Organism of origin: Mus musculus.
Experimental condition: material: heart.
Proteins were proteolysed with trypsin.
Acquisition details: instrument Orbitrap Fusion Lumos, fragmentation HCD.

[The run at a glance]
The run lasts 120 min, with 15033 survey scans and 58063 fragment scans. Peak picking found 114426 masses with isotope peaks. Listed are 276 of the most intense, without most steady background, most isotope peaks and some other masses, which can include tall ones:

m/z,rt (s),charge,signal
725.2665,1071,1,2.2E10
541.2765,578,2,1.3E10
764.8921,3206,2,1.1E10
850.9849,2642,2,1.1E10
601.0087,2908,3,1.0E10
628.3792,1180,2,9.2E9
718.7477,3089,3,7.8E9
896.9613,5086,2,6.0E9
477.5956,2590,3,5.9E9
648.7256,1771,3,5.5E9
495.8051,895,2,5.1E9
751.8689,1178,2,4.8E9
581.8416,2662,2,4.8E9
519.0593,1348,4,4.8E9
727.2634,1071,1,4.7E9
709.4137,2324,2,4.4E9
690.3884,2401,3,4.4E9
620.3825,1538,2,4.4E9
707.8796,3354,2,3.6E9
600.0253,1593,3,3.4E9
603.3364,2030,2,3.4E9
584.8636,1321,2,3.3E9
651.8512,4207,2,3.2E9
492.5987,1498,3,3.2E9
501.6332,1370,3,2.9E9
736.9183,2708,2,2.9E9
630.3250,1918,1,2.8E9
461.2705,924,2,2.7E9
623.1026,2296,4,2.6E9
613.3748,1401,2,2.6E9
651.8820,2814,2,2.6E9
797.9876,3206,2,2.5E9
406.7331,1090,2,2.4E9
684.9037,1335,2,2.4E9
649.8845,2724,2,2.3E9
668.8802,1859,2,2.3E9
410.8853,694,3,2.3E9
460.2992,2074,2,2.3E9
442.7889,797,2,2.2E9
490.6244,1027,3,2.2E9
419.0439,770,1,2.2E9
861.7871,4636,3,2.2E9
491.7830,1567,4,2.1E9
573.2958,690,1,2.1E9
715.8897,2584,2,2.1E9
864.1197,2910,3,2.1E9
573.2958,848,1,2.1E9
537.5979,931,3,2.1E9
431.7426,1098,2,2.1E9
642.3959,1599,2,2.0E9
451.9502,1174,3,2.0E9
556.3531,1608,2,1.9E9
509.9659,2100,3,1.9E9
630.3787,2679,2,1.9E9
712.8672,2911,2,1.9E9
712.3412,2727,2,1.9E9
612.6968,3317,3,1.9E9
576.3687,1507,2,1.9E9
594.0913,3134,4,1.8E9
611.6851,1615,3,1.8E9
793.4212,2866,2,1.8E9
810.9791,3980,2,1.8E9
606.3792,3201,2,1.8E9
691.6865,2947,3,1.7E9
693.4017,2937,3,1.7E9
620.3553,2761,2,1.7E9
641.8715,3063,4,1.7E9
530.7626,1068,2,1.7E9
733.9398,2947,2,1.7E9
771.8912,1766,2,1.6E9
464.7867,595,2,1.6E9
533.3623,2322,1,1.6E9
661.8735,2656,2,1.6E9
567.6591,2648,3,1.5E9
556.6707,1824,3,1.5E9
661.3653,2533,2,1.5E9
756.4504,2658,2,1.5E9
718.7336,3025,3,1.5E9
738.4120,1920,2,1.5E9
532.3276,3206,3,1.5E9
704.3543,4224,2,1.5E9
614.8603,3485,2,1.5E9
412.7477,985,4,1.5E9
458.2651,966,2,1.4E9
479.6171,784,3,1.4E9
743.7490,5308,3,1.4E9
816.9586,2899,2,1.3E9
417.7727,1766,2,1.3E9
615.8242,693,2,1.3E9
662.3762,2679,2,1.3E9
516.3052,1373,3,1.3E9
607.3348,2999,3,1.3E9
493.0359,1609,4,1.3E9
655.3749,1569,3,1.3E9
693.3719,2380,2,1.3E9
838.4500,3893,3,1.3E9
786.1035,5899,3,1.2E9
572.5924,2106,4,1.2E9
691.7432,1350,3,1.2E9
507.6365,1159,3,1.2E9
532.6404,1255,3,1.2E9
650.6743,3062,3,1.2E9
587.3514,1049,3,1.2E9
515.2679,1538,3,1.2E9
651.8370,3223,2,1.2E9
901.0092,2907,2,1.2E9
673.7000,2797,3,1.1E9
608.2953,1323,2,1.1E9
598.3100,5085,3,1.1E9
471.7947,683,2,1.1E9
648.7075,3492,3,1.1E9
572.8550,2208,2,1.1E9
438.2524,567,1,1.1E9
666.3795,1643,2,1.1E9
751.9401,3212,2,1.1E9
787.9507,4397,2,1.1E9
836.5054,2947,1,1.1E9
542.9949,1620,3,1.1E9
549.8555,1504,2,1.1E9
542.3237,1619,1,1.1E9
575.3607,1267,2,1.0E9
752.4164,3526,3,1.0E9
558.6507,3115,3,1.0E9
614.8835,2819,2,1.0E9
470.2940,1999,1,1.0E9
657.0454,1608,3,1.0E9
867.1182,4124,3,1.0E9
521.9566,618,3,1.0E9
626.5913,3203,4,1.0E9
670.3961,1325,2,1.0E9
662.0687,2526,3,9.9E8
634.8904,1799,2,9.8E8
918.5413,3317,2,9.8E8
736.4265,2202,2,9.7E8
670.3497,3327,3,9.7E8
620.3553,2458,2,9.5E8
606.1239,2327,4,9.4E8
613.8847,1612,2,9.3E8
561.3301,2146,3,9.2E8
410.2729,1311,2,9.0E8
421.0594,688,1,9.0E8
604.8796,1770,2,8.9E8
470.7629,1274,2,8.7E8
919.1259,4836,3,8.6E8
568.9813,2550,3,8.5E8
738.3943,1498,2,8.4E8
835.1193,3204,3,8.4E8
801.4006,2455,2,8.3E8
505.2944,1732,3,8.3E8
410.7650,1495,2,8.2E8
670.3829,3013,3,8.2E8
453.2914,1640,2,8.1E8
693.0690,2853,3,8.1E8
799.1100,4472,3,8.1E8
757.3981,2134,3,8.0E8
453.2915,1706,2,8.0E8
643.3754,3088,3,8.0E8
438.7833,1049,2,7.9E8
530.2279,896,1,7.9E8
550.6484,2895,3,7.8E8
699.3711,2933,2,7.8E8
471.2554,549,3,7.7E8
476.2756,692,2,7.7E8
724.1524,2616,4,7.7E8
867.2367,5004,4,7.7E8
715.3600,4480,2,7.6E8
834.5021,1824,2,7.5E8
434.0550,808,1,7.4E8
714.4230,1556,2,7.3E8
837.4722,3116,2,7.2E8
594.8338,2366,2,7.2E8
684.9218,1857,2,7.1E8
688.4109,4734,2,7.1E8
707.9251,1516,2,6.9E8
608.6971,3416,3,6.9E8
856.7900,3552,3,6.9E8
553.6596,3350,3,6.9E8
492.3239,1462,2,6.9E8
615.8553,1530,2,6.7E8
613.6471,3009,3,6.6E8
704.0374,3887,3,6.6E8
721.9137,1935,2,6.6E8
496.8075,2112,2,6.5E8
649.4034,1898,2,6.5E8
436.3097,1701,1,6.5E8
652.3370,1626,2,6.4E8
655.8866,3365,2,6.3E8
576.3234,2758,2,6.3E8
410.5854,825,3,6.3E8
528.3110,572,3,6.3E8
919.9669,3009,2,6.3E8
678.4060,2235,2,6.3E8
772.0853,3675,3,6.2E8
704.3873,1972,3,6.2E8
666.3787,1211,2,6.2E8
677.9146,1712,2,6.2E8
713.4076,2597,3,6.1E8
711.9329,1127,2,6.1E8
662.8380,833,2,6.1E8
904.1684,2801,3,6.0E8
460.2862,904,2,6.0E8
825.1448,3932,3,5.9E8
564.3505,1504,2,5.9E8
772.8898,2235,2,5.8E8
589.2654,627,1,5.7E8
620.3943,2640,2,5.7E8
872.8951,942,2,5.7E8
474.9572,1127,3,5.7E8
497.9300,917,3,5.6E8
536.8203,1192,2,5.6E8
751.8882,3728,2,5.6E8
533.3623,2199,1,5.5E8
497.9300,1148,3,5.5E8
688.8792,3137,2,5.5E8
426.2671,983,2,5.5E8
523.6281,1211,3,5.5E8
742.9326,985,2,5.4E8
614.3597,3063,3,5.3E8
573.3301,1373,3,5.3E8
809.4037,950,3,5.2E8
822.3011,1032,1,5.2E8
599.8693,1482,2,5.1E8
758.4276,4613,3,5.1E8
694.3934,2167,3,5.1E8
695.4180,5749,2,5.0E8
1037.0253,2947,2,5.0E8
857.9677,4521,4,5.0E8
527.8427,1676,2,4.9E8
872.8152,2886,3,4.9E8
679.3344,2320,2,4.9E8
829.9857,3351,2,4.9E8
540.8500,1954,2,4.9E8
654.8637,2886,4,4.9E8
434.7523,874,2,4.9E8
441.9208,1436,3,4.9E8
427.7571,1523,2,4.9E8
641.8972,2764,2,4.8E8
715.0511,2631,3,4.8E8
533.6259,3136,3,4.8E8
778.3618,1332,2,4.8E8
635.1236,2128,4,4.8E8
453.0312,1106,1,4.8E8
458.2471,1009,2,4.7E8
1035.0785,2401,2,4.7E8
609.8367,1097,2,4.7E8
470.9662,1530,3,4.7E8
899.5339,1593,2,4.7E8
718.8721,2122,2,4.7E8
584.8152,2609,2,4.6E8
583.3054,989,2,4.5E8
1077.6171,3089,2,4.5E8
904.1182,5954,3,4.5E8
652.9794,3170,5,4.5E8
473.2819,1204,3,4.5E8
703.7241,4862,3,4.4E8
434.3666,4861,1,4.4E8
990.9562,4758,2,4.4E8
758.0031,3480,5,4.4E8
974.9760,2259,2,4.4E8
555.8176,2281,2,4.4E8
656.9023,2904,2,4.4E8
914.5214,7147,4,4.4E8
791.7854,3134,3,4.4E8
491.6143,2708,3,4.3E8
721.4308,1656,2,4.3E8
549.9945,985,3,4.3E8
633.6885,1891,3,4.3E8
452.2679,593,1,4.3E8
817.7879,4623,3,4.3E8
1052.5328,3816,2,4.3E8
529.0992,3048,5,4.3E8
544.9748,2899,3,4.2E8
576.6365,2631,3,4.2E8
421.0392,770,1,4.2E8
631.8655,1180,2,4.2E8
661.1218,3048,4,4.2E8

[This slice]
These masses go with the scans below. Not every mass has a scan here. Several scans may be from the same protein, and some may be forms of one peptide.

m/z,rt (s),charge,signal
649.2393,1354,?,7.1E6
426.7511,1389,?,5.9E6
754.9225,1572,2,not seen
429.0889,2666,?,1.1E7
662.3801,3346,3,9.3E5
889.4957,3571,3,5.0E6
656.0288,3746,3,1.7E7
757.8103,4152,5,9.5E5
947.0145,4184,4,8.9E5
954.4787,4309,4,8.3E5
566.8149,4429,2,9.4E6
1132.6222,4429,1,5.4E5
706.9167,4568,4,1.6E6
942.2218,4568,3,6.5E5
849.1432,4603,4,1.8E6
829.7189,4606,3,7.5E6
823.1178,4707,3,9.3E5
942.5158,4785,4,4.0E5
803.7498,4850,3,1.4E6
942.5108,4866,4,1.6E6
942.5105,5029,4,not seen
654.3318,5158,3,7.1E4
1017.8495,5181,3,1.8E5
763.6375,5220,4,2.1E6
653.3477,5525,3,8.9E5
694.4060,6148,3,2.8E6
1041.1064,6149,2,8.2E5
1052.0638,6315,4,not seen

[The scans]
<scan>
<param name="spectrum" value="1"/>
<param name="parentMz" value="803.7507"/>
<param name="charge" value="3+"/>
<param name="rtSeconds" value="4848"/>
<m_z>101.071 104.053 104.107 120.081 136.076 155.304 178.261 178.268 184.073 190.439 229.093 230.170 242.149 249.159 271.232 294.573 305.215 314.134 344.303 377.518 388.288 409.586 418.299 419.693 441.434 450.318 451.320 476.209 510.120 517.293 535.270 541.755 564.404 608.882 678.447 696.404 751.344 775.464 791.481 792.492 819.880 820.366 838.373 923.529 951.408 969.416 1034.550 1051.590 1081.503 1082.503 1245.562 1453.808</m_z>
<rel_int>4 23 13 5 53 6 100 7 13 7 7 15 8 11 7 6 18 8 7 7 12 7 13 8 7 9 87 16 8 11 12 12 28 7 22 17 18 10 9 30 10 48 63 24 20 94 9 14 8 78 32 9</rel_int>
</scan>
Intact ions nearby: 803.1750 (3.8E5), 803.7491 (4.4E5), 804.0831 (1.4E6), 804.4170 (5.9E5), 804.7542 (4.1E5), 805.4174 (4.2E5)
Peak annotations:
  101.071 Q immonium
  104.053 M immonium
  136.076 Y immonium
  229.093 int(NN)
  242.149 int(LQ)
  305.215 whole tag
  451.320 y1+
  535.270 b2+
  564.404 y2+
  678.447 y3+
  751.344 b4+
  775.464 y4-NH3+
  792.492 y4+
  820.366 b5-H2O+
  838.373 b5+
  923.529 y5+
  951.408 b6-H2O+
  969.416 b6+
  1051.590 y6+
  1082.503 b7+
  1245.562 b8+
Possible peptides:
1) [TMTpro]-DDSESMLYLQMNNLK[TMTpro]: high, 99%
Source protein: Immunoglobulin heavy variable 10-1 (Ighv10-1, A0A0B4J1J6)

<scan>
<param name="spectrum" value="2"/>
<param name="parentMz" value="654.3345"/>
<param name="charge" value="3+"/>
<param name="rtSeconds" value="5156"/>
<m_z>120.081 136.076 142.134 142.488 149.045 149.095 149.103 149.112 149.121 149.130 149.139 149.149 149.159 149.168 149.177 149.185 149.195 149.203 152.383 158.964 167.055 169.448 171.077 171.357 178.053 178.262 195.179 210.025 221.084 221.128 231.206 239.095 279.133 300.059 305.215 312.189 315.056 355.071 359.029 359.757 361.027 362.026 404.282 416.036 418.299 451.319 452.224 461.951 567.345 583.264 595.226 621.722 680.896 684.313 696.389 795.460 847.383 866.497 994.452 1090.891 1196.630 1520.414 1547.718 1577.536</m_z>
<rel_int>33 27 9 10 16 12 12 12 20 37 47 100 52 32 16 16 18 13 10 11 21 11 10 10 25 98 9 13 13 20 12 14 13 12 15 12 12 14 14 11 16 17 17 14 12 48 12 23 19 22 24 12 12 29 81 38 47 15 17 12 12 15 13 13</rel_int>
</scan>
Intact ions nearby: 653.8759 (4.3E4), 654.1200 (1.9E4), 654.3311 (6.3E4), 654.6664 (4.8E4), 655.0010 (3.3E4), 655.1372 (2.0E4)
Peak annotations:
  120.081 F immonium
  136.076 Y immonium
  305.215 whole tag
  404.282 b1+
  452.224 y3+
  567.345 b2+
  583.264 y4+
  684.313 y5+
  696.389 b3+
  795.460 b4+
  847.383 y6+
  866.497 b5+
  994.452 y7+
Possible peptides:
1) [TMTpro]-VYEVATFYTMYNR: high, 99%
Source protein: NADH dehydrogenase [ubiquinone] flavoprotein 2, mitochondrial (Ndufv2, Q9D6J6)

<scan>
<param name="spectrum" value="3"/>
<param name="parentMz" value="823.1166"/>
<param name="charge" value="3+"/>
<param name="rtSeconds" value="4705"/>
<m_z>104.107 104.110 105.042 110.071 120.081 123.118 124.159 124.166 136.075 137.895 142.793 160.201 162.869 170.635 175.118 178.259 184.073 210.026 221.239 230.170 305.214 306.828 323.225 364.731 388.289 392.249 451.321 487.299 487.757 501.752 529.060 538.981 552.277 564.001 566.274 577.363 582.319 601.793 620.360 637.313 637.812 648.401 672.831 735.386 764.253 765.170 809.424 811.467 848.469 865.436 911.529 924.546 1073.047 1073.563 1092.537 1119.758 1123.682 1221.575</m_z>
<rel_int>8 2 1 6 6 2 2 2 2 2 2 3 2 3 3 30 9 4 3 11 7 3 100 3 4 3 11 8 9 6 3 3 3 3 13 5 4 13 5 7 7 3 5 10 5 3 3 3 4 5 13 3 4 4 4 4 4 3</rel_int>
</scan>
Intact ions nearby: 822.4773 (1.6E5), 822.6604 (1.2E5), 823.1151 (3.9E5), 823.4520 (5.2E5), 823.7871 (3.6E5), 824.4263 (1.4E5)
Peak annotations:
  110.071 H immonium
  136.075 Y immonium
  175.118 y1+
  305.214 whole tag
  487.299 y4+
  501.752 b6++
  566.274 b7++
  582.319 b2+
  601.793 b8++
  637.313 b9++
  637.812 b9++ isotope
  672.831 b10++
  865.436 b5+
  911.529 y8+
  1123.682 y10+
Possible peptides:
1) [TMTpro]-NYPEGHQ[Deamidated]AAAVLPVLDLAQR: high, 99%
Source protein: NADH dehydrogenase [ubiquinone] flavoprotein 2, mitochondrial (Ndufv2, Q9D6J6)

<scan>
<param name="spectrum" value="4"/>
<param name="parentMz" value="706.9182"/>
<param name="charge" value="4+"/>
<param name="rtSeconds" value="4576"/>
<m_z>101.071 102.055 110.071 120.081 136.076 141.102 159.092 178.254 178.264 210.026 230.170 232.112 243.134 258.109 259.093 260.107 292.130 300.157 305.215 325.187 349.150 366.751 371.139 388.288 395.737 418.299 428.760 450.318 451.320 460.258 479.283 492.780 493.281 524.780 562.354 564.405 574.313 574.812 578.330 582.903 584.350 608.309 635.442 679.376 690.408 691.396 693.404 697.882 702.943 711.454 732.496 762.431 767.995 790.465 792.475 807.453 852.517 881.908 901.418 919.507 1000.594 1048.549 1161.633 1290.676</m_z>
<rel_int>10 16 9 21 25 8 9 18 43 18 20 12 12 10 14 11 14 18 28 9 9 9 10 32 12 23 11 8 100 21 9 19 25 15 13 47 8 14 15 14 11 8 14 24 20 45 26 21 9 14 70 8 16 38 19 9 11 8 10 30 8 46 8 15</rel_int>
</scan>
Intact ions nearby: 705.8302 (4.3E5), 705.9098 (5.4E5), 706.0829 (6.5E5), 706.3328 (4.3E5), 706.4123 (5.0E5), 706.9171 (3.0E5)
Peak annotations:
  101.071 Q immonium
  102.055 E immonium
  243.134 int(EL)
  258.109 int(QE)
  259.093 int(EE)
  305.215 whole tag
  366.751 y4++
  418.299 b1+
  451.320 y1+
  562.354 int(EK[TMTpro])
  564.405 y2+
  582.903 y5++
  635.442 y3+
  690.408 int(QEK[TMTpro])
  691.396 b4+
  702.943 y7-NH3++
  711.454 y7++
  732.496 y4+
  767.995 y8++
  790.465 b5+
  919.507 b6+
  1048.549 b7+
  1161.633 b8+
  1290.676 b9+
Possible peptides:
1) [TMTpro]-LTGDVEELEIQEK[TMTpro]PALK[TMTpro]: high, 99%
Source protein: Cleavage and polyadenylation specificity factor subunit 3 (Cpsf3, Q9QXK7)

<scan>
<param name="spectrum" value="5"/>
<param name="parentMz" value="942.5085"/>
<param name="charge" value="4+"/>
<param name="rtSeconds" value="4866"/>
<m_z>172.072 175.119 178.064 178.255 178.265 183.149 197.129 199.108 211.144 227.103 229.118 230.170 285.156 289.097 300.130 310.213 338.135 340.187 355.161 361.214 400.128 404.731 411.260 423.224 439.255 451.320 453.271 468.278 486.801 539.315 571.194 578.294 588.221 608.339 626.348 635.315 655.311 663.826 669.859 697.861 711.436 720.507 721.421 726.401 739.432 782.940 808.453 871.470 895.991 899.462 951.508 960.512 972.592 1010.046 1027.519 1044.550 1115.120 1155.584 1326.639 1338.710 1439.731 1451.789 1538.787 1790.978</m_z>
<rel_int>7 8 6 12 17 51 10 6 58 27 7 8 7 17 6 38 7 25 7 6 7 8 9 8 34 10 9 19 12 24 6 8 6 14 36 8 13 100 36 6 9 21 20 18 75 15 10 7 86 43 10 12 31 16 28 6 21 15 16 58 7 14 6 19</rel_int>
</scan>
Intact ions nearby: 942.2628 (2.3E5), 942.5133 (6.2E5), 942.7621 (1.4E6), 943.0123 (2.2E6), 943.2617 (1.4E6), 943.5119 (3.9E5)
Peak annotations:
  172.072 int(NG)
  175.119 y1+
  183.149 int(PI-CO)
  197.129 int(VP)
  199.108 int(EP-CO)
  211.144 int(PI)
  227.103 int(EP)
  229.118 int(VE)
  285.156 int(NGI)
  289.097 int(C[Carbamidomethyl]Q)
  300.130 int(QNG)
  310.213 int(IVP)
  340.187 int(PEI)
  439.255 int(PIVE)
  453.271 int(PEIL)
  468.278 b1+
  486.801 y5++
  539.315 b2+
  608.339 b3-H2O+
  626.348 b3+
  669.859 y9++
  711.436 a4+
  720.507 y3+
  721.421 b4-H2O+
  726.401 y10++
  739.432 b4+
  782.940 y11++
  871.470 a5+
  895.991 y13++
  899.462 b5+
  951.508 y14-H2O++
  960.512 y14++
  972.592 y5+
  1010.046 y15++
  1027.519 b6+
  1115.120 y17++
  1155.584 b7+
  1326.639 b9+
  1338.710 y9+
  1439.731 b10+
  1451.789 y10+
  1538.787 b11+
  1790.978 y13+
Possible peptides:
1) [TMTpro]-YASIC[Carbamidomethyl]QQNGIVPIVEPEILPD[Dehydrated]GDHDLK[TMTpro]R: low, 45%
2) [TMTpro]-YASIC[Carbamidomethyl]QQNGIVPIVEPEILPDGD[Dehydrated]HDLK[TMTpro]R: low, 45%
The site of the modification is ambiguous.
Source protein: Fructose-bisphosphate aldolase A (Aldoa, P05064) (or a close relative)

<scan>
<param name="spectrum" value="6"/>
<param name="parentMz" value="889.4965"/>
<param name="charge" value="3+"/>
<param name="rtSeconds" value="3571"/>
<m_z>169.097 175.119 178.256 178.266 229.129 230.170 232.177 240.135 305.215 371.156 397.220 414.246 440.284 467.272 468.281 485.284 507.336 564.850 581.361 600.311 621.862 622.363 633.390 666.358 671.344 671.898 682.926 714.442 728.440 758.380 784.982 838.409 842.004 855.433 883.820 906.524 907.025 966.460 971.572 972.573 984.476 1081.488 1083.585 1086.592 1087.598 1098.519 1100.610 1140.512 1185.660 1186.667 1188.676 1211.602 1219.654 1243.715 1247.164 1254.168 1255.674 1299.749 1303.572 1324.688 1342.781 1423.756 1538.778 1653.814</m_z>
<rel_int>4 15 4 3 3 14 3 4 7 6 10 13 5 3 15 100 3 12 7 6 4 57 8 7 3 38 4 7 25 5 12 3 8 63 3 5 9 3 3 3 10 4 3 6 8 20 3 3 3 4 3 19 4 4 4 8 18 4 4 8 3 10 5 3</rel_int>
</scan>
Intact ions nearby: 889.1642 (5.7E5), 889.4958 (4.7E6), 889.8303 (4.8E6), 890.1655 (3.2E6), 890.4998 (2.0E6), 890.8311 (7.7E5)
Peak annotations:
  169.097 int(AP)
  175.119 y1+
  229.129 y2-NH3+
  240.135 int(APA)
  305.215 whole tag
  371.156 int(PSAD)
  397.220 y4-NH3+
  414.246 y4+
  440.284 a1+
  468.281 b1+
  485.284 y5+
  507.336 b3++
  564.850 b4++
  581.361 b2+
  600.311 y6+
  622.363 b5++
  671.344 y7+
  671.898 b6++
  728.440 b7++
  758.380 y8+
  784.982 b8++
  838.409 y9-NH3+
  842.004 b9++
  855.433 y9+
  883.820 p-NH3+++
  906.524 b10++
  907.025 b10++ isotope
  966.460 y10-H2O+
  984.476 y10+
  1081.488 y11-NH3+
  1098.519 y11+
  1211.602 y12+
  1243.715 b5+
  1324.688 y13+
  1342.781 b6+
  1423.756 y14+
  1538.778 y15+
  1653.814 y16+
Possible peptides:
1) [TMTpro]-YIK[TMTpro]DDVILNEPSADAPAAR: high, 99%
Source protein: Integral membrane protein 2B (Itm2b, O89051)

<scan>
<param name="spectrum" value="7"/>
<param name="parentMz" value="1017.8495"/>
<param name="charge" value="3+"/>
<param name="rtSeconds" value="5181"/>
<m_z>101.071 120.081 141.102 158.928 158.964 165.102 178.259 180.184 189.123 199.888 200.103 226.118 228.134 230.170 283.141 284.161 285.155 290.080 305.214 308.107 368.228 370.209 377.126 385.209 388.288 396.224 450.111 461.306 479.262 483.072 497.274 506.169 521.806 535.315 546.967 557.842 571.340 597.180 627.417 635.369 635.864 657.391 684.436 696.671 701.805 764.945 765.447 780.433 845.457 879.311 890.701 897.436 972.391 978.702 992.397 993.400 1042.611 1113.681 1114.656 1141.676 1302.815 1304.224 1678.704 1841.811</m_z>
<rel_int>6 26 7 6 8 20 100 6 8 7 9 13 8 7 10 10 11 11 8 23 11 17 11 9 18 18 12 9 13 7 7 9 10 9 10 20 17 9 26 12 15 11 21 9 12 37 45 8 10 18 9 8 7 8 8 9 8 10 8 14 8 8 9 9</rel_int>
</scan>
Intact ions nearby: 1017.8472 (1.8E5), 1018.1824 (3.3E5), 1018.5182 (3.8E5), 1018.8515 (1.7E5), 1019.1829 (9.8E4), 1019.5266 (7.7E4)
Peak annotations:
  101.071 Q immonium
  120.081 F immonium
  189.123 y2+
  305.214 whole tag
  308.107 b2+
  370.209 y4-H2O+
  597.180 b4+
  764.945 y13++
  765.447 y13++ isotope
  845.457 y9+
  879.311 b8+
  992.397 b9+
  993.400 b9+ isotope
Possible peptides:
1) FC[Carbamidomethyl]C[Carbamidomethyl]EPAGGLTSLTEPPK[TMTpro]GPGFGVQAGL: fairly high, 90%
Source protein: NADH dehydrogenase [ubiquinone] flavoprotein 2, mitochondrial (Ndufv2, Q9D6J6)

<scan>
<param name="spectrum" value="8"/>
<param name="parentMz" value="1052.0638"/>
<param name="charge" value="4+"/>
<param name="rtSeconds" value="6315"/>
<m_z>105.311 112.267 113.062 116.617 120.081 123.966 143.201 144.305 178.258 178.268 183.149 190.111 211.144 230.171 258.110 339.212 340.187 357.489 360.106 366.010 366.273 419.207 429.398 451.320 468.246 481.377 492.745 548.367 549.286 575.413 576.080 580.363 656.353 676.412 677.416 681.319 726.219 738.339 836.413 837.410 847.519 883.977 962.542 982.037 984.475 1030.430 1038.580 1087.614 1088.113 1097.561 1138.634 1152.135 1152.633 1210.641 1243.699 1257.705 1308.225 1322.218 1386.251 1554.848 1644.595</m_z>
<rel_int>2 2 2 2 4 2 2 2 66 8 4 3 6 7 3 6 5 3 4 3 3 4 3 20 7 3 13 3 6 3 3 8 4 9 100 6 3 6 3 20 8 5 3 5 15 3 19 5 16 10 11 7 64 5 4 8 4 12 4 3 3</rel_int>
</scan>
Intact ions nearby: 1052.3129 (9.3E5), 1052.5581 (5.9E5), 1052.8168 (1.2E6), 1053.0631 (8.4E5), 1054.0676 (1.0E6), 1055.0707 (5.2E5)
Peak annotations:
  120.081 F immonium
  183.149 int(PL-CO)
  211.144 int(PL)
  258.110 int(EQ)
  339.212 y3++
  340.187 int(EPL)
  360.106 int(DDE)
  451.320 y1+
  468.246 int(PLEQ)
  580.363 y2+
  677.416 y3+
  681.319 b3+
  738.339 b4+
  837.410 b5+
  847.519 y5+
  883.977 b13++
  962.542 y6+
  982.037 b15++
  984.475 b6+
  1038.580 b16++
  1088.113 b17++
  1097.561 b7+
  1152.633 b18++
  1210.641 b8+
  1257.705 b20++
  1322.218 b21++
  1386.251 b22++
  1554.848 y25++
Possible peptides:
1) [TMTpro]-C[Carbamidomethyl]SEGVFLLTTTPRPVIVEPLEQLDDEDGLPEK[TMTpro]: high, 99%
Source protein: Splicing factor, proline- and glutamine-rich (Sfpq, Q8VIJ6)

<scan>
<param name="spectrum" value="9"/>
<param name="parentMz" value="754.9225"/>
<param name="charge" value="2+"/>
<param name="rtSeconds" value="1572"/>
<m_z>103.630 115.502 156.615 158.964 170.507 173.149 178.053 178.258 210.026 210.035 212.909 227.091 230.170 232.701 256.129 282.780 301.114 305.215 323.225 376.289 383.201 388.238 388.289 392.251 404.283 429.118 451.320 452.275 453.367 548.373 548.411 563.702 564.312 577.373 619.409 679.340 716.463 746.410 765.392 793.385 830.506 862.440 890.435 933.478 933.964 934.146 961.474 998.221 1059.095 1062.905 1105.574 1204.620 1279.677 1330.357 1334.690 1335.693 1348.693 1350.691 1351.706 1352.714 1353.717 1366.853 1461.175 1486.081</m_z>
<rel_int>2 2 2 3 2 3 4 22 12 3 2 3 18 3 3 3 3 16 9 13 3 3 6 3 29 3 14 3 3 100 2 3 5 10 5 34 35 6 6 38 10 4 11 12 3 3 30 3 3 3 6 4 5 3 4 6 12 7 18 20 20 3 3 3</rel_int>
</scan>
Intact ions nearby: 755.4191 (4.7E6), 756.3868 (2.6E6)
Peak annotations:
  305.215 whole tag
  376.289 a1+
  404.283 b1+
  451.320 y1+
  548.373 y2+
  564.312 b2+
  619.409 y3+
  679.340 b3+
  716.463 y4+
  746.410 p-NH3++
  765.392 a4+
  793.385 b4+
  830.506 y5+
  862.440 a5+
  890.435 b5+
  933.478 a6+
  961.474 b6+
  1105.574 y7+
Possible peptides:
1) [TMTpro]-VC[Carbamidomethyl]DNPAPK[TMTpro]: high, 99%
Source protein: Properdin (Cfp, P11680)

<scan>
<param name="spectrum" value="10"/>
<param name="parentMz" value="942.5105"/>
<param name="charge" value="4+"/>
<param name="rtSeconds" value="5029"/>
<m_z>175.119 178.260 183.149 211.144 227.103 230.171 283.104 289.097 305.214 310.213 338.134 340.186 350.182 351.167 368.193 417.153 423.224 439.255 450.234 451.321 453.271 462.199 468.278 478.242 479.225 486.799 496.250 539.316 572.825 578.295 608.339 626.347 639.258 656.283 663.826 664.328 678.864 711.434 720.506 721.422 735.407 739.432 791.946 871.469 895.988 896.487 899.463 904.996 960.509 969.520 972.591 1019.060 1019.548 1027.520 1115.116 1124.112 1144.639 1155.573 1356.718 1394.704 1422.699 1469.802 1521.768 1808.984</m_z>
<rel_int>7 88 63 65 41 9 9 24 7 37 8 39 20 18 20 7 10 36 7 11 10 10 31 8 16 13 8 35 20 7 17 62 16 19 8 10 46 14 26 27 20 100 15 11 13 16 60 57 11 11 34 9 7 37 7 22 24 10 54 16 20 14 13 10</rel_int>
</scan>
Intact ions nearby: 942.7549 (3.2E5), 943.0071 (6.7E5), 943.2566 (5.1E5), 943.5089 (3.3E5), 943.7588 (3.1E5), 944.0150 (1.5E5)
Peak annotations: none
Possible peptides: unidentified

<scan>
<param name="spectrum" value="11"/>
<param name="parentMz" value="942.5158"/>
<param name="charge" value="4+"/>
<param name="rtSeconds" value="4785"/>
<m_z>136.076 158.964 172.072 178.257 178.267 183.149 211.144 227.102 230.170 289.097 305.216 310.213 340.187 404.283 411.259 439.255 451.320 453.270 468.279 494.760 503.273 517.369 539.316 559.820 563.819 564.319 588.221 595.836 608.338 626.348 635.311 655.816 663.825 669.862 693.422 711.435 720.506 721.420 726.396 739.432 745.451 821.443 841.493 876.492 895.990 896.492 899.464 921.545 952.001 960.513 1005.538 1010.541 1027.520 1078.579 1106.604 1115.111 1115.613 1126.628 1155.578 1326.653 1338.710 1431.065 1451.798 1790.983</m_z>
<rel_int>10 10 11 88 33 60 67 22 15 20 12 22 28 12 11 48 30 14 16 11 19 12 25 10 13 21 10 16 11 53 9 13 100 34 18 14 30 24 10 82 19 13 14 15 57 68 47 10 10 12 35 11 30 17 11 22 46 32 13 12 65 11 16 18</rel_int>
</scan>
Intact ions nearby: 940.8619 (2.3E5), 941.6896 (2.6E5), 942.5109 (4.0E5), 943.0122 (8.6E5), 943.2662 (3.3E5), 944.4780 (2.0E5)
Peak annotations:
  136.076 Y immonium
  305.216 whole tag
  310.213 int(IVP)
  340.187 int(PEI)
  439.255 int(PIVE)
  453.270 int(PEIL)
  468.279 b1+
  539.316 b2+
  563.819 y7++
  608.338 b3-H2O+
  626.348 b3+
  669.862 y9++
  711.435 a4+
  720.506 y3+
  721.420 b4-H2O+
  726.396 y10++
  739.432 b4+
  895.990 y13++
  896.492 y13++ isotope
  899.464 b5+
  952.001 y14-NH3++
  960.513 y14++
  1027.520 b6+
  1106.604 y17-NH3++
  1115.111 y17++
  1115.613 y17++ isotope
  1126.628 y7+
  1155.578 b7+
  1326.653 b9+
  1338.710 y9+
  1451.798 y10+
  1790.983 y13+
Possible peptides:
1) [TMTpro]-YASIC[Carbamidomethyl]QQNGIVPIVEPEILPDGD[Dehydrated]HDLK[TMTpro]R: low, 45%
2) [TMTpro]-YASIC[Carbamidomethyl]QQNGIVPIVEPEILPDGDHD[Dehydrated]LK[TMTpro]R: low, 45%
The site of the modification is ambiguous.
Source protein: Fructose-bisphosphate aldolase A (Aldoa, P05064) (or a close relative)

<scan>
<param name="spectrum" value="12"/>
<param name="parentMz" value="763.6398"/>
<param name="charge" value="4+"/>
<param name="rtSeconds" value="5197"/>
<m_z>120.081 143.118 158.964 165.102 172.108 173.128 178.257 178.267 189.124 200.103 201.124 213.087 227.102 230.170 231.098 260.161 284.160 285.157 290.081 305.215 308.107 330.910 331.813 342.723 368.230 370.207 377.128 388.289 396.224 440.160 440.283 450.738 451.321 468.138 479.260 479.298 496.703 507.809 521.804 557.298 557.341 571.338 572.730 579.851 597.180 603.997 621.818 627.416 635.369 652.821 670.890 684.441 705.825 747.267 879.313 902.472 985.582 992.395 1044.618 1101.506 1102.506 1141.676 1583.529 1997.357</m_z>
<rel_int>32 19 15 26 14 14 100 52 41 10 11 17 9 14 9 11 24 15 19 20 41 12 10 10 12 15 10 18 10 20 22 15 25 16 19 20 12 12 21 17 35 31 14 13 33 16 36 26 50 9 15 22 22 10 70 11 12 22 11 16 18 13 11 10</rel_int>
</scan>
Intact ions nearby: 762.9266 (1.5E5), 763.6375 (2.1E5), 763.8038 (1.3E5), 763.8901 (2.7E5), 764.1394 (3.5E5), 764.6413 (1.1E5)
The same neutral mass as scan 7, in a different charge state and at about the same time. Recurring here: scan 7's b2+, b4+, b8+, b9+ and y2+.
Peak annotations:
  120.081 F immonium
  189.124 y2+
  260.161 y3+
  285.157 int(GVQ)
  305.215 whole tag
  308.107 b2+
  370.207 y4-H2O+
  396.224 int(PAGGL)
  468.138 b3+
  597.180 b4+
  627.416 int(PPK[TMTpro])
  684.441 int(PPK[TMTpro]G)
  879.313 b8+
  902.472 y10+
  992.395 b9+
Possible peptides:
1) FC[Carbamidomethyl]C[Carbamidomethyl]EPAGGLTSLTEPPK[TMTpro]GPGFGVQAGL: fairly high, 90%
Source protein: NADH dehydrogenase [ubiquinone] flavoprotein 2, mitochondrial (Ndufv2, Q9D6J6)

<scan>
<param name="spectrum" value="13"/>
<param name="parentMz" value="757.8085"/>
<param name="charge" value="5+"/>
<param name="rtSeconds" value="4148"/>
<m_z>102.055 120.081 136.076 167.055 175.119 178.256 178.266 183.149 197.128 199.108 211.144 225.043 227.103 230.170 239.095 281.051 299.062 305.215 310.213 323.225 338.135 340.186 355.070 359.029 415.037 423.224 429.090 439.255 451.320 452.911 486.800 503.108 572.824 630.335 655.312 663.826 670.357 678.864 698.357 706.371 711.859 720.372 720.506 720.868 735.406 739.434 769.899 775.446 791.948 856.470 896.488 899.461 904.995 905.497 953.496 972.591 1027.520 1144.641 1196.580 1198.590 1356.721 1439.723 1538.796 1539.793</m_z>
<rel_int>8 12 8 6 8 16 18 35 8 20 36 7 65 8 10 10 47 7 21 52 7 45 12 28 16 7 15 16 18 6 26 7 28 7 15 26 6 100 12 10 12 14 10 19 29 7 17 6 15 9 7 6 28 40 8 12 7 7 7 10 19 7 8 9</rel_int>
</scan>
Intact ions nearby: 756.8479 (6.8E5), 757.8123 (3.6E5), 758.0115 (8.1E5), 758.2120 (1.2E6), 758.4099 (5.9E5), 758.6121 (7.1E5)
Peak annotations:
  102.055 E immonium
  136.076 Y immonium
  175.119 y1+
  305.215 whole tag
  310.213 int(IVP)
  340.186 int(PEI)
  439.255 int(PIVE)
  452.911 y9+++
  486.800 y5++
  572.824 y7++
  630.335 y8++
  678.864 y9++
  720.506 y3+
  735.406 y10++
  739.434 b4+
  791.948 y11++
  856.470 y12++
  896.488 y13-NH3++
  899.461 b5+
  904.995 y13++
  905.497 y13++ isotope
  972.591 y5+
  1027.520 b6+
  1144.641 y7+
  1356.721 y9+
  1439.723 b10+
  1538.796 b11+
  1539.793 b11+ isotope
Possible peptides:
1) [TMTpro]-YASIC[Carbamidomethyl]QQNGIVPIVEPEILPDGDHDLK[TMTpro]R: high, 99%
Source protein: Fructose-bisphosphate aldolase A (Aldoa, P05064) (or a close relative)

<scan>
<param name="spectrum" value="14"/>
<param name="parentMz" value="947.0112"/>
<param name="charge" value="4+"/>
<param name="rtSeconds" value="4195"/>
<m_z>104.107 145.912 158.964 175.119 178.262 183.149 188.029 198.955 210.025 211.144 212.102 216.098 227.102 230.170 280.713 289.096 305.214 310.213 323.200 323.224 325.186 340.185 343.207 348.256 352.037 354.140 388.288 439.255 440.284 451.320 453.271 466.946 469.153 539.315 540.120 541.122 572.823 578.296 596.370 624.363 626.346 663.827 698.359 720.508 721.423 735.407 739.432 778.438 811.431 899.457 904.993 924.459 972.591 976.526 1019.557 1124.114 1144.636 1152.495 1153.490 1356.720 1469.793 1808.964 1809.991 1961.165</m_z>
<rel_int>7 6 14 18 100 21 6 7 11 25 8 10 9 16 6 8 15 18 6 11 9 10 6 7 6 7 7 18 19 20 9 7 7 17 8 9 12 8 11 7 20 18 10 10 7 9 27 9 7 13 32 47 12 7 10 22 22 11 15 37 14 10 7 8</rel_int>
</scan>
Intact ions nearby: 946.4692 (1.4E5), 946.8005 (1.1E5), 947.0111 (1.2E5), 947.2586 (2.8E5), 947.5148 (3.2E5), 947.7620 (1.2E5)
Same neutral mass as scan 13, in a different charge state. Shared peaks include that scan's y1+, y3+, y5+, y7+, y7++, y9+, y10++ and y13++.
Peak annotations:
  175.119 y1+
  305.214 whole tag
  310.213 int(IVP)
  340.185 int(PEI)
  439.255 int(PIVE)
  440.284 a1+
  453.271 int(PEIL)
  539.315 b2+
  572.823 y7++
  626.346 b3+
  720.508 y3+
  721.423 b4-H2O+
  735.407 y10++
  739.432 b4+
  899.457 b5+
  904.993 y13++
  972.591 y5+
  1124.114 y17++
  1144.636 y7+
  1356.720 y9+
  1469.793 y10+
  1808.964 y13+
Possible peptides:
1) [TMTpro]-YASIC[Carbamidomethyl]QQNGIVPIVEPEILPDGDHDLK[TMTpro]R: fairly high, 90%
Source protein: Fructose-bisphosphate aldolase A (Aldoa, P05064) (or a close relative)

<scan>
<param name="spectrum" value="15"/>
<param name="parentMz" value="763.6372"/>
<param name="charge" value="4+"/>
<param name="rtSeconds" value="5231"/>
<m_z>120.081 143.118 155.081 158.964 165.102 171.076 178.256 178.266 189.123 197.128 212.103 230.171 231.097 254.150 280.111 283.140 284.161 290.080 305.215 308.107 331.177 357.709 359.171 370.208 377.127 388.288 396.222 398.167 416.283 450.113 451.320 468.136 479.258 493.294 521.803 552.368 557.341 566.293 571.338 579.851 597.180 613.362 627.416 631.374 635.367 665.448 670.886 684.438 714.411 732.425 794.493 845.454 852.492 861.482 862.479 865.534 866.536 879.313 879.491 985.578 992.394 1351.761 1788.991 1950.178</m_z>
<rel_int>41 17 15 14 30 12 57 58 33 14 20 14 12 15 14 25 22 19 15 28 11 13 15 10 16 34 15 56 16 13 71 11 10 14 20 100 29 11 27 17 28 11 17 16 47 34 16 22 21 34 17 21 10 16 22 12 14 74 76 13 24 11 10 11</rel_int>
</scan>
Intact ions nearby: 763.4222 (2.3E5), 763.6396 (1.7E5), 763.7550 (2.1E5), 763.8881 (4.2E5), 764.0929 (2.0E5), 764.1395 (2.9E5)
The same neutral mass as scan 7, in a different charge state. The peaks in common include scan 7's b2+, b4+, b8+, b9+, y2+ and y9+.
Peak annotations:
  120.081 F immonium
  189.123 y2+
  280.111 a2+
  305.215 whole tag
  308.107 b2+
  370.208 y4-H2O+
  468.136 b3+
  597.180 b4+
  845.454 y9+
  879.313 b8+
  992.394 b9+
Possible peptides:
1) FC[Carbamidomethyl]C[Carbamidomethyl]EPAGGLTSLTEPPK[TMTpro]GPGFGVQAGL: fairly high, 90%
Source protein: NADH dehydrogenase [ubiquinone] flavoprotein 2, mitochondrial (Ndufv2, Q9D6J6)

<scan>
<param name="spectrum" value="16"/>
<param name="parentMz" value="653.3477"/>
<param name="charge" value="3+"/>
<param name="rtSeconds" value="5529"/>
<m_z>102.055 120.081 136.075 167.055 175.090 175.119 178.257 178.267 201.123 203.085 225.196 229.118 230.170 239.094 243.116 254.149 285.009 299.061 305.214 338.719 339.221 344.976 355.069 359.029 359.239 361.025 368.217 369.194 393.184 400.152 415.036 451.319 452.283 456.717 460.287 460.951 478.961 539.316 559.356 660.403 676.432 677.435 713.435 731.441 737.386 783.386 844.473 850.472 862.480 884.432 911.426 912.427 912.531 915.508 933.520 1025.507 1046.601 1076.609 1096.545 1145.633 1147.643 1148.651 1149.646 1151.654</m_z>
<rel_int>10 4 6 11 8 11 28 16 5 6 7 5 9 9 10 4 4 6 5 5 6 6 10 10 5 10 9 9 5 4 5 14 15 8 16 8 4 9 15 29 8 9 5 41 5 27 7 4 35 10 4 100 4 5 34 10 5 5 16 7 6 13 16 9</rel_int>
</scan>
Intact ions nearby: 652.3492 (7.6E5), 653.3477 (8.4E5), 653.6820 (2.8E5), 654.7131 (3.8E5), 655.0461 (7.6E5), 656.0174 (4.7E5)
Peak annotations:
  102.055 E immonium
  120.081 F immonium
  175.090 int(AM-CO)
  175.119 y1+
  201.123 int(TV)
  203.085 int(AM)
  305.214 whole tag
  359.239 y3+
  452.283 b1+
  460.287 y4+
  539.316 b2+
  559.356 y5+
  660.403 y6+
  713.435 y7-H2O+
  731.441 y7+
  783.386 b4+
  844.473 y8-H2O+
  862.480 y8+
  884.432 a5+
  912.427 b5+
  915.508 y9-H2O+
  933.520 y9+
  1025.507 b6+
  1046.601 y10+
  1096.545 b7+
Possible peptides:
1) [TMTpro]-FSN[Deamidated]EEIAMATVTALR: fairly high, 95%
Source protein: Fructose-bisphosphate aldolase A (Aldoa, P05064)

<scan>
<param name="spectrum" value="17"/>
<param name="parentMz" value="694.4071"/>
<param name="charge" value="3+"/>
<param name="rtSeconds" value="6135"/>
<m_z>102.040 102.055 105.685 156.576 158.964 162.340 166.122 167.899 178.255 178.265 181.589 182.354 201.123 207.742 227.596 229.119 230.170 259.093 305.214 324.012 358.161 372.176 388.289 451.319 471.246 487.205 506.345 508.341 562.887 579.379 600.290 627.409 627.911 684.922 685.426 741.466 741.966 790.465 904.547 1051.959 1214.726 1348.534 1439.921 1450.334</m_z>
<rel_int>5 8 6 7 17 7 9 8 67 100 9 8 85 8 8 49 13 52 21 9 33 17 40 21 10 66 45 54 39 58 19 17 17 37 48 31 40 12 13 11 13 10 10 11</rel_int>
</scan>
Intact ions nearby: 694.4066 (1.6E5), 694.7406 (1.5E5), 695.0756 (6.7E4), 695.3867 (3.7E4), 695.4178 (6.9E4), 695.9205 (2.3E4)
Peak annotations:
  102.055 E immonium
  201.123 a2+
  229.119 b2+
  259.093 int(EE)
  305.214 whole tag
  358.161 b3+
  372.176 int(IEE)
  451.319 y1+
  471.246 int(EIID)
  487.205 b4+
  506.345 y4++
  508.341 y2+
  562.887 y5++
  579.379 y3+
  600.290 b5+
  627.409 y6++
  627.911 y6++ isotope
  684.922 y7++
  685.426 y7++ isotope
  741.466 y8++
  741.966 y8++ isotope
  790.465 int(DELK[TMTpro])
Possible peptides:
1) DIEEIIDELK[TMTpro]AGK[TMTpro]: high, 99%
Source protein: NADH dehydrogenase [ubiquinone] flavoprotein 2, mitochondrial (Ndufv2, Q9D6J6)

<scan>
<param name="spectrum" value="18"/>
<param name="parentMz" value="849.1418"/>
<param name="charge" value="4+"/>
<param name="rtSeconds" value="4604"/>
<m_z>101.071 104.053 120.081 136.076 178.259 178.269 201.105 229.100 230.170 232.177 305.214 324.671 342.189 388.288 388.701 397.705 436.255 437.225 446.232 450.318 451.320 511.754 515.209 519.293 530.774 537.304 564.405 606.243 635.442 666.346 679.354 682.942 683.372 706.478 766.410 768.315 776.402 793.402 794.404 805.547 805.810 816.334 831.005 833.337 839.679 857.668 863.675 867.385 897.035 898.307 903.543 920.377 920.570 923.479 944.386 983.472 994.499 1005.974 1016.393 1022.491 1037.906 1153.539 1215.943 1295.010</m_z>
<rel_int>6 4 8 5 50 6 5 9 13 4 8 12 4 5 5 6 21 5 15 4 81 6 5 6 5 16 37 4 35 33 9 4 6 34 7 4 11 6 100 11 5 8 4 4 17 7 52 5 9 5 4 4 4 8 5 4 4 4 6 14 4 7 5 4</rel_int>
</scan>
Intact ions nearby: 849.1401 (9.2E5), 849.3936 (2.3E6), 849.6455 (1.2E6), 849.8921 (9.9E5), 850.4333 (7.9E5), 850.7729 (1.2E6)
Peak annotations: none
Possible peptides: no peptide assigned

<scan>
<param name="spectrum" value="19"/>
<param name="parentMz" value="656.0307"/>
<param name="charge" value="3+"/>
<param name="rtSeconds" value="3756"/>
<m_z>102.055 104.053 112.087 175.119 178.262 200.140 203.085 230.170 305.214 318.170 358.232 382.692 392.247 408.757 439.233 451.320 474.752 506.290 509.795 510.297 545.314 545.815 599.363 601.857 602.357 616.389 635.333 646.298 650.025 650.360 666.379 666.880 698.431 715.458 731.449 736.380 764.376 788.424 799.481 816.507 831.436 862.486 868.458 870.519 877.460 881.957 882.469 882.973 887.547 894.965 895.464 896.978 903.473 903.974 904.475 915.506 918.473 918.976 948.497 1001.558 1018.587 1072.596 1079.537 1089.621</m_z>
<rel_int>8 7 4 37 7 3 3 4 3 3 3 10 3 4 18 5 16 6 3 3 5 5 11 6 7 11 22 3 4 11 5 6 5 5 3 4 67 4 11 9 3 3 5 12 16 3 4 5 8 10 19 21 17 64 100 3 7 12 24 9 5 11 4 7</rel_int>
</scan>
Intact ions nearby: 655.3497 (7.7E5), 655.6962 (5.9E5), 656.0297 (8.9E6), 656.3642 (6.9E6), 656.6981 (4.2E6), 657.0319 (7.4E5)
Peak annotations:
  102.055 E immonium
  104.053 M immonium
  112.087 R-NH3 immonium
  175.119 y1+
  203.085 int(AM)
  305.214 whole tag
  358.232 y6++
  392.247 b1+
  408.757 y7++
  506.290 b2+
  509.795 y9++
  510.297 y9++ isotope
  545.314 y10++
  545.815 y10++ isotope
  599.363 y5-NH3+
  601.857 y11++
  602.357 y11++ isotope
  616.389 y5+
  635.333 b3+
  650.025 p-H2O+++
  650.360 p-NH3+++
  666.379 y12++
  666.880 y12++ isotope
  698.431 y6-NH3+
  715.458 y6+
  736.380 a4+
  764.376 b4+
  799.481 y7-NH3+
  816.507 y7+
  870.519 y8-NH3+
  877.460 b5+
  887.547 y8+
  948.497 b6+
  1001.558 y9-NH3+
  1018.587 y9+
  1072.596 y10-NH3+
  1079.537 b7+
  1089.621 y10+
Possible peptides:
1) [TMTpro]-SNEEIAMATVTALRR: high, 99%
Source protein: Fructose-bisphosphate aldolase A (Aldoa, P05064)

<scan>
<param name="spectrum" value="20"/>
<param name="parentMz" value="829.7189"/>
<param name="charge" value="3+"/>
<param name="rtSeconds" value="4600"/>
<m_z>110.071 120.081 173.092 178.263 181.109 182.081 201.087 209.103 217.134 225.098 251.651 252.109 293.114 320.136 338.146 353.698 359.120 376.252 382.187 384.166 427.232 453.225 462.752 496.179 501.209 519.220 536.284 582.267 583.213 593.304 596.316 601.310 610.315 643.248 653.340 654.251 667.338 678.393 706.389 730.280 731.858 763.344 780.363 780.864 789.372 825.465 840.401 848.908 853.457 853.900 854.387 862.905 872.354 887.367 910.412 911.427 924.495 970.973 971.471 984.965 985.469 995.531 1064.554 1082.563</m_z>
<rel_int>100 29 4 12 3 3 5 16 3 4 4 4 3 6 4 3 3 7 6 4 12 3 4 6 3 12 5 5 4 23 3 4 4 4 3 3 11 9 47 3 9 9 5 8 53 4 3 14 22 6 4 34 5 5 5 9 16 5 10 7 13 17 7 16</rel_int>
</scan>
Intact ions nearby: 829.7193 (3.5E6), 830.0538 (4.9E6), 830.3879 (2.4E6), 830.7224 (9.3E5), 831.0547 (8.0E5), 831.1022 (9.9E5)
Peak annotations:
  110.071 H immonium
  120.081 F immonium
  173.092 int(AE-CO)
  181.109 int(HA-CO)
  182.081 y1+
  201.087 int(AE)
  209.103 int(HA)
  225.098 int(SH)
  252.109 int(HN)
  293.114 y2-H2O+
  320.136 int(HAE-H2O)
  338.146 int(HAE)
  359.120 int(NED)
  376.252 b1+
  382.187 int(PFH)
  453.225 int(PFHA)
  496.179 int(HNED)
  501.209 y4-H2O+
  519.220 y4+
  536.284 b2+
  582.267 int(PFHAE)
  593.304 b3+
  601.310 b9-H2O++
  610.315 b9++
  667.338 b10++
  678.393 a4+
  706.389 b4+
  731.858 b11++
  763.344 y6+
  780.363 b12-H2O++
  780.864 b12-NH3++
  789.372 b12++
  825.465 a5+
  853.457 b5+
  853.900 b13-H2O++
  854.387 b13-NH3++
  862.905 b13++
  910.412 y7+
  911.427 b14++
  924.495 b6+
  984.965 b15++
  985.469 b15++ isotope
  995.531 b7+
  1064.554 b8-H2O+
  1082.563 b8+
Possible peptides:
1) [TMTpro]-AC[Carbamidomethyl]GLFAASHNEDFPFHAEY: high, 99%
Source protein: aldose reductase (Akr1b10, Q8BIV6)

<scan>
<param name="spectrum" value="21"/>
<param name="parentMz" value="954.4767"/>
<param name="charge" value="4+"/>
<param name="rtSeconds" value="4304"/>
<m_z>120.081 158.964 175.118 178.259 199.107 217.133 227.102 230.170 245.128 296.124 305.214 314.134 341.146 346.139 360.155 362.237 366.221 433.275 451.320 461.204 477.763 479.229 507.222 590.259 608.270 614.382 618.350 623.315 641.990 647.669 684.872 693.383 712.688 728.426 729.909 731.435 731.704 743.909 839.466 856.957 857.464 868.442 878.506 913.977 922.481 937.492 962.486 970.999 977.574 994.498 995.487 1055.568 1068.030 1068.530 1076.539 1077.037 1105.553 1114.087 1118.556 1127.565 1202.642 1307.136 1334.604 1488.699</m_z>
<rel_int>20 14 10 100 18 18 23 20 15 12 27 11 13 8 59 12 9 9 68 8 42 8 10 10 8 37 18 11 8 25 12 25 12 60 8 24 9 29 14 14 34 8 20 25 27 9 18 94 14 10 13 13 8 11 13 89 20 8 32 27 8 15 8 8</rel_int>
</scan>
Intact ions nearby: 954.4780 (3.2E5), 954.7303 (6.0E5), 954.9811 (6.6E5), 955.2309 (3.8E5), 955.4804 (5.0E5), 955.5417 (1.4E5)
Peak annotations:
  120.081 F immonium
  199.107 int(TP)
  217.133 int(PF-CO)
  227.102 int(PE)
  245.128 int(PF)
  296.124 int(DTP-H2O)
  305.214 whole tag
  314.134 int(DTP)
  341.146 int(PEN)
  360.155 int(PFD)
  362.237 b1+
  433.275 b2+
  451.320 y1+
  461.204 int(DTPF)
  477.763 y5++
  507.222 int(PFDF)
  608.270 int(PFDFT)
  614.382 y2+
  618.350 b5+
  647.669 b16+++
  684.872 b11-NH3++
  693.383 b11++
  728.426 y3+
  731.435 b6+
  743.909 b12++
  839.466 y4-H2O+
  856.957 b14++
  857.464 y4+
  878.506 b7+
  913.977 b15++
  937.492 y5-NH3+
  962.486 b16-NH3++
  970.999 b16++
  977.574 b8+
  1055.568 y6+
  1068.030 b18-H2O++
  1068.530 b18-NH3++
  1077.037 b18++
  1118.556 b19-H2O++
  1127.565 b19++
  1202.642 y7+
  1307.136 b22++
Possible peptides:
1) [TMTpro]-GAGGALFVHRDTPENNPDTPFDFTPENYK[TMTpro]: high, 99%
Source protein: NADH dehydrogenase [ubiquinone] flavoprotein 2, mitochondrial (Ndufv2, Q9D6J6)

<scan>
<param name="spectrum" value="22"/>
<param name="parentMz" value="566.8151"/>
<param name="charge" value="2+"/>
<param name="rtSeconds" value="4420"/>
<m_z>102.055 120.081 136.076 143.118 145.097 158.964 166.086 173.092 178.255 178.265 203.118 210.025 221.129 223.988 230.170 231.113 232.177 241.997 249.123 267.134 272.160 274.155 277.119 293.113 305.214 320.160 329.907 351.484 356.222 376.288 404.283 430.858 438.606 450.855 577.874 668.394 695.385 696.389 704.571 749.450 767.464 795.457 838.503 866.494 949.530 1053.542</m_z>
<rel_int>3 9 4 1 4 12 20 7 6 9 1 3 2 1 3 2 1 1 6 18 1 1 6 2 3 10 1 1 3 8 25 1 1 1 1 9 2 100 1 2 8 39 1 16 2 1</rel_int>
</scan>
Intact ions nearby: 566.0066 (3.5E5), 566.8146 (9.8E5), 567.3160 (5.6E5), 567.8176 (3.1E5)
Relative to scan 2, this peptide measures about 828.37 Da lighter. Shared peaks include scan 2's b1+, b3+, b4+ and b5+. Shifted by that mass: that scan's y7+ to 166.086 (y1+ here).
Peak annotations:
  102.055 E immonium
  120.081 F immonium
  136.076 Y immonium
  145.097 int(AT-CO)
  166.086 y1+
  173.092 int(AT)
  249.123 y2-H2O+
  267.134 y2+
  272.160 int(VAT)
  293.113 int(YE)
  305.214 whole tag
  320.160 y3-H2O+
  376.288 a1+
  404.283 b1+
  668.394 a3+
  696.389 b3+
  767.464 a4+
  795.457 b4+
  838.503 a5+
  866.494 b5+
  949.530 b6-H2O+
Possible peptides:
1) [TMTpro]-VYEVATF: high, 98%
Source protein: NADH dehydrogenase [ubiquinone] flavoprotein 2, mitochondrial (Ndufv2, Q9D6J6)

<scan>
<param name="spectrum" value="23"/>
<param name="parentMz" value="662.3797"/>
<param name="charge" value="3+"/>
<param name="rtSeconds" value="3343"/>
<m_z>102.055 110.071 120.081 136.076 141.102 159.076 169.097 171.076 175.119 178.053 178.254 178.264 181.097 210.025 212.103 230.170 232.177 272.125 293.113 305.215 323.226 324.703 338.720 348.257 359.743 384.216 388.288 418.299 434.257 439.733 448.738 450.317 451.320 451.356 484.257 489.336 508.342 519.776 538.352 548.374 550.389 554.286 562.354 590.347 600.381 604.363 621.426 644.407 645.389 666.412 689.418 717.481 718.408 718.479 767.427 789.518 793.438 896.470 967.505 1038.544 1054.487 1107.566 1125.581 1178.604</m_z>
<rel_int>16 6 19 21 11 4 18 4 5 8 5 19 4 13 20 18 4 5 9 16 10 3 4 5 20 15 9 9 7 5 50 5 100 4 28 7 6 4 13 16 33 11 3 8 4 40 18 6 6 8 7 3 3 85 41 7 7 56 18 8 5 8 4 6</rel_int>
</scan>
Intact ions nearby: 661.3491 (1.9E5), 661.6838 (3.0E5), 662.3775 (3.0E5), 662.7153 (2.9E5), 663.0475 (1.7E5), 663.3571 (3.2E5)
Peak annotations:
  102.055 E immonium
  136.076 Y immonium
  141.102 int(AP-CO)
  159.076 int(AS)
  169.097 int(AP)
  272.125 int(EAA)
  293.113 int(YE)
  305.215 whole tag
  359.743 y4++
  418.299 b1+
  451.320 y1+
  489.336 b2+
  550.389 y2+
  604.363 b3+
  621.426 y3+
  718.479 y4+
  767.427 b4+
  789.518 y5+
  896.470 b5+
  967.505 b6+
  1038.544 b7+
  1107.566 b8-H2O+
  1125.581 b8+
  1178.604 b9-H2O+
Possible peptides:
1) [TMTpro]-IADYEAASAAPAVK[TMTpro]: high, 99%
Source protein: a variant or close relative of Mitochondrial import inner membrane translocase subunit Tim10 B (Timm10b, Q9WV96)

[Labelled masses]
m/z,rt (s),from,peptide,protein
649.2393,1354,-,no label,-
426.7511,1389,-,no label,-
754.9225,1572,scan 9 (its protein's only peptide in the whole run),[TMTpro]-VC[Carbamidomethyl]DNPAPK[TMTpro],Cfp (rests on one peptide)
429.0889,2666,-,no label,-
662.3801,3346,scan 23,[TMTpro]-IADYEAASAAPAVK[TMTpro],a variant or close relative of Timm10b
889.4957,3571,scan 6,[TMTpro]-YIK[TMTpro]DDVILNEPSADAPAAR,Itm2b
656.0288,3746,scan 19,[TMTpro]-SNEEIAMATVTALRR,Aldoa
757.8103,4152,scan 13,[TMTpro]-YASIC[Carbamidomethyl]QQNGIVPIVEPEILPDGDHDLK[TMTpro]R,Aldoa (or a close relative)
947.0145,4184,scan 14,[TMTpro]-YASIC[Carbamidomethyl]QQNGIVPIVEPEILPDGDHDLK[TMTpro]R,Aldoa (or a close relative)
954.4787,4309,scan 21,[TMTpro]-GAGGALFVHRDTPENNPDTPFDFTPENYK[TMTpro],Ndufv2
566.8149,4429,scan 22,[TMTpro]-VYEVATF,Ndufv2
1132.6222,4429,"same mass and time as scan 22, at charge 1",[TMTpro]-VYEVATF,Ndufv2
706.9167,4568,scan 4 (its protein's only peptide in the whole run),[TMTpro]-LTGDVEELEIQEK[TMTpro]PALK[TMTpro],Cpsf3 (rests on one peptide)
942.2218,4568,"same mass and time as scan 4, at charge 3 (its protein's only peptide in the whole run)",[TMTpro]-LTGDVEELEIQEK[TMTpro]PALK[TMTpro],Cpsf3 (rests on one peptide)
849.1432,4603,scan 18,no label,-
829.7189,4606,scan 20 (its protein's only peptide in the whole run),[TMTpro]-AC[Carbamidomethyl]GLFAASHNEDFPFHAEY,Akr1b10 (rests on one peptide)
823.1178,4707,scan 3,[TMTpro]-NYPEGHQ[Deamidated]AAAVLPVLDLAQR,Ndufv2
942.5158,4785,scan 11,[TMTpro]-YASIC[Carbamidomethyl]QQNGIVPIVEPEILPDGD[Dehydrated]HDLK[TMTpro]R (site uncertain),Aldoa (or a close relative)
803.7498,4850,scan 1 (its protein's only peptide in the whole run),[TMTpro]-DDSESMLYLQMNNLK[TMTpro],Ighv10-1 (rests on one peptide)
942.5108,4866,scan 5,[TMTpro]-YASIC[Carbamidomethyl]QQNGIVPIVEPEILPD[Dehydrated]GDHDLK[TMTpro]R (site uncertain),Aldoa (or a close relative)
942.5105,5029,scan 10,no label,-
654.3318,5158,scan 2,[TMTpro]-VYEVATFYTMYNR,Ndufv2
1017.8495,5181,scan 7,FC[Carbamidomethyl]C[Carbamidomethyl]EPAGGLTSLTEPPK[TMTpro]GPGFGVQAGL,Ndufv2
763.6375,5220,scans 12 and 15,FC[Carbamidomethyl]C[Carbamidomethyl]EPAGGLTSLTEPPK[TMTpro]GPGFGVQAGL,Ndufv2
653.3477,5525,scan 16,[TMTpro]-FSN[Deamidated]EEIAMATVTALR,Aldoa
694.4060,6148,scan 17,DIEEIIDELK[TMTpro]AGK[TMTpro],Ndufv2
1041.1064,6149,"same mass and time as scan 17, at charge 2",DIEEIIDELK[TMTpro]AGK[TMTpro],Ndufv2
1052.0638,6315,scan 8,[TMTpro]-C[Carbamidomethyl]SEGVFLLTTTPRPVIVEPLEQLDDEDGLPEK[TMTpro],Sfpq

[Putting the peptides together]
- Scans 2, 3, 7, 12, 15, 17, 21 and 22: 6 peptides of NADH dehydrogenase [ubiquinone] flavoprotein 2, mitochondrial (Ndufv2, Q9D6J6). These scans cover residues 32-60, 68-87, 111-123, 199-211 and 222-248 of its 248 residues.
- Scans 5, 11, 13, 14, 16 and 19: 3 peptides of Fructose-bisphosphate aldolase A (Aldoa, P05064). These scans cover residues 174-201 and 244-259 of its 364 residues. 1 of the peptides could also come from a close relative.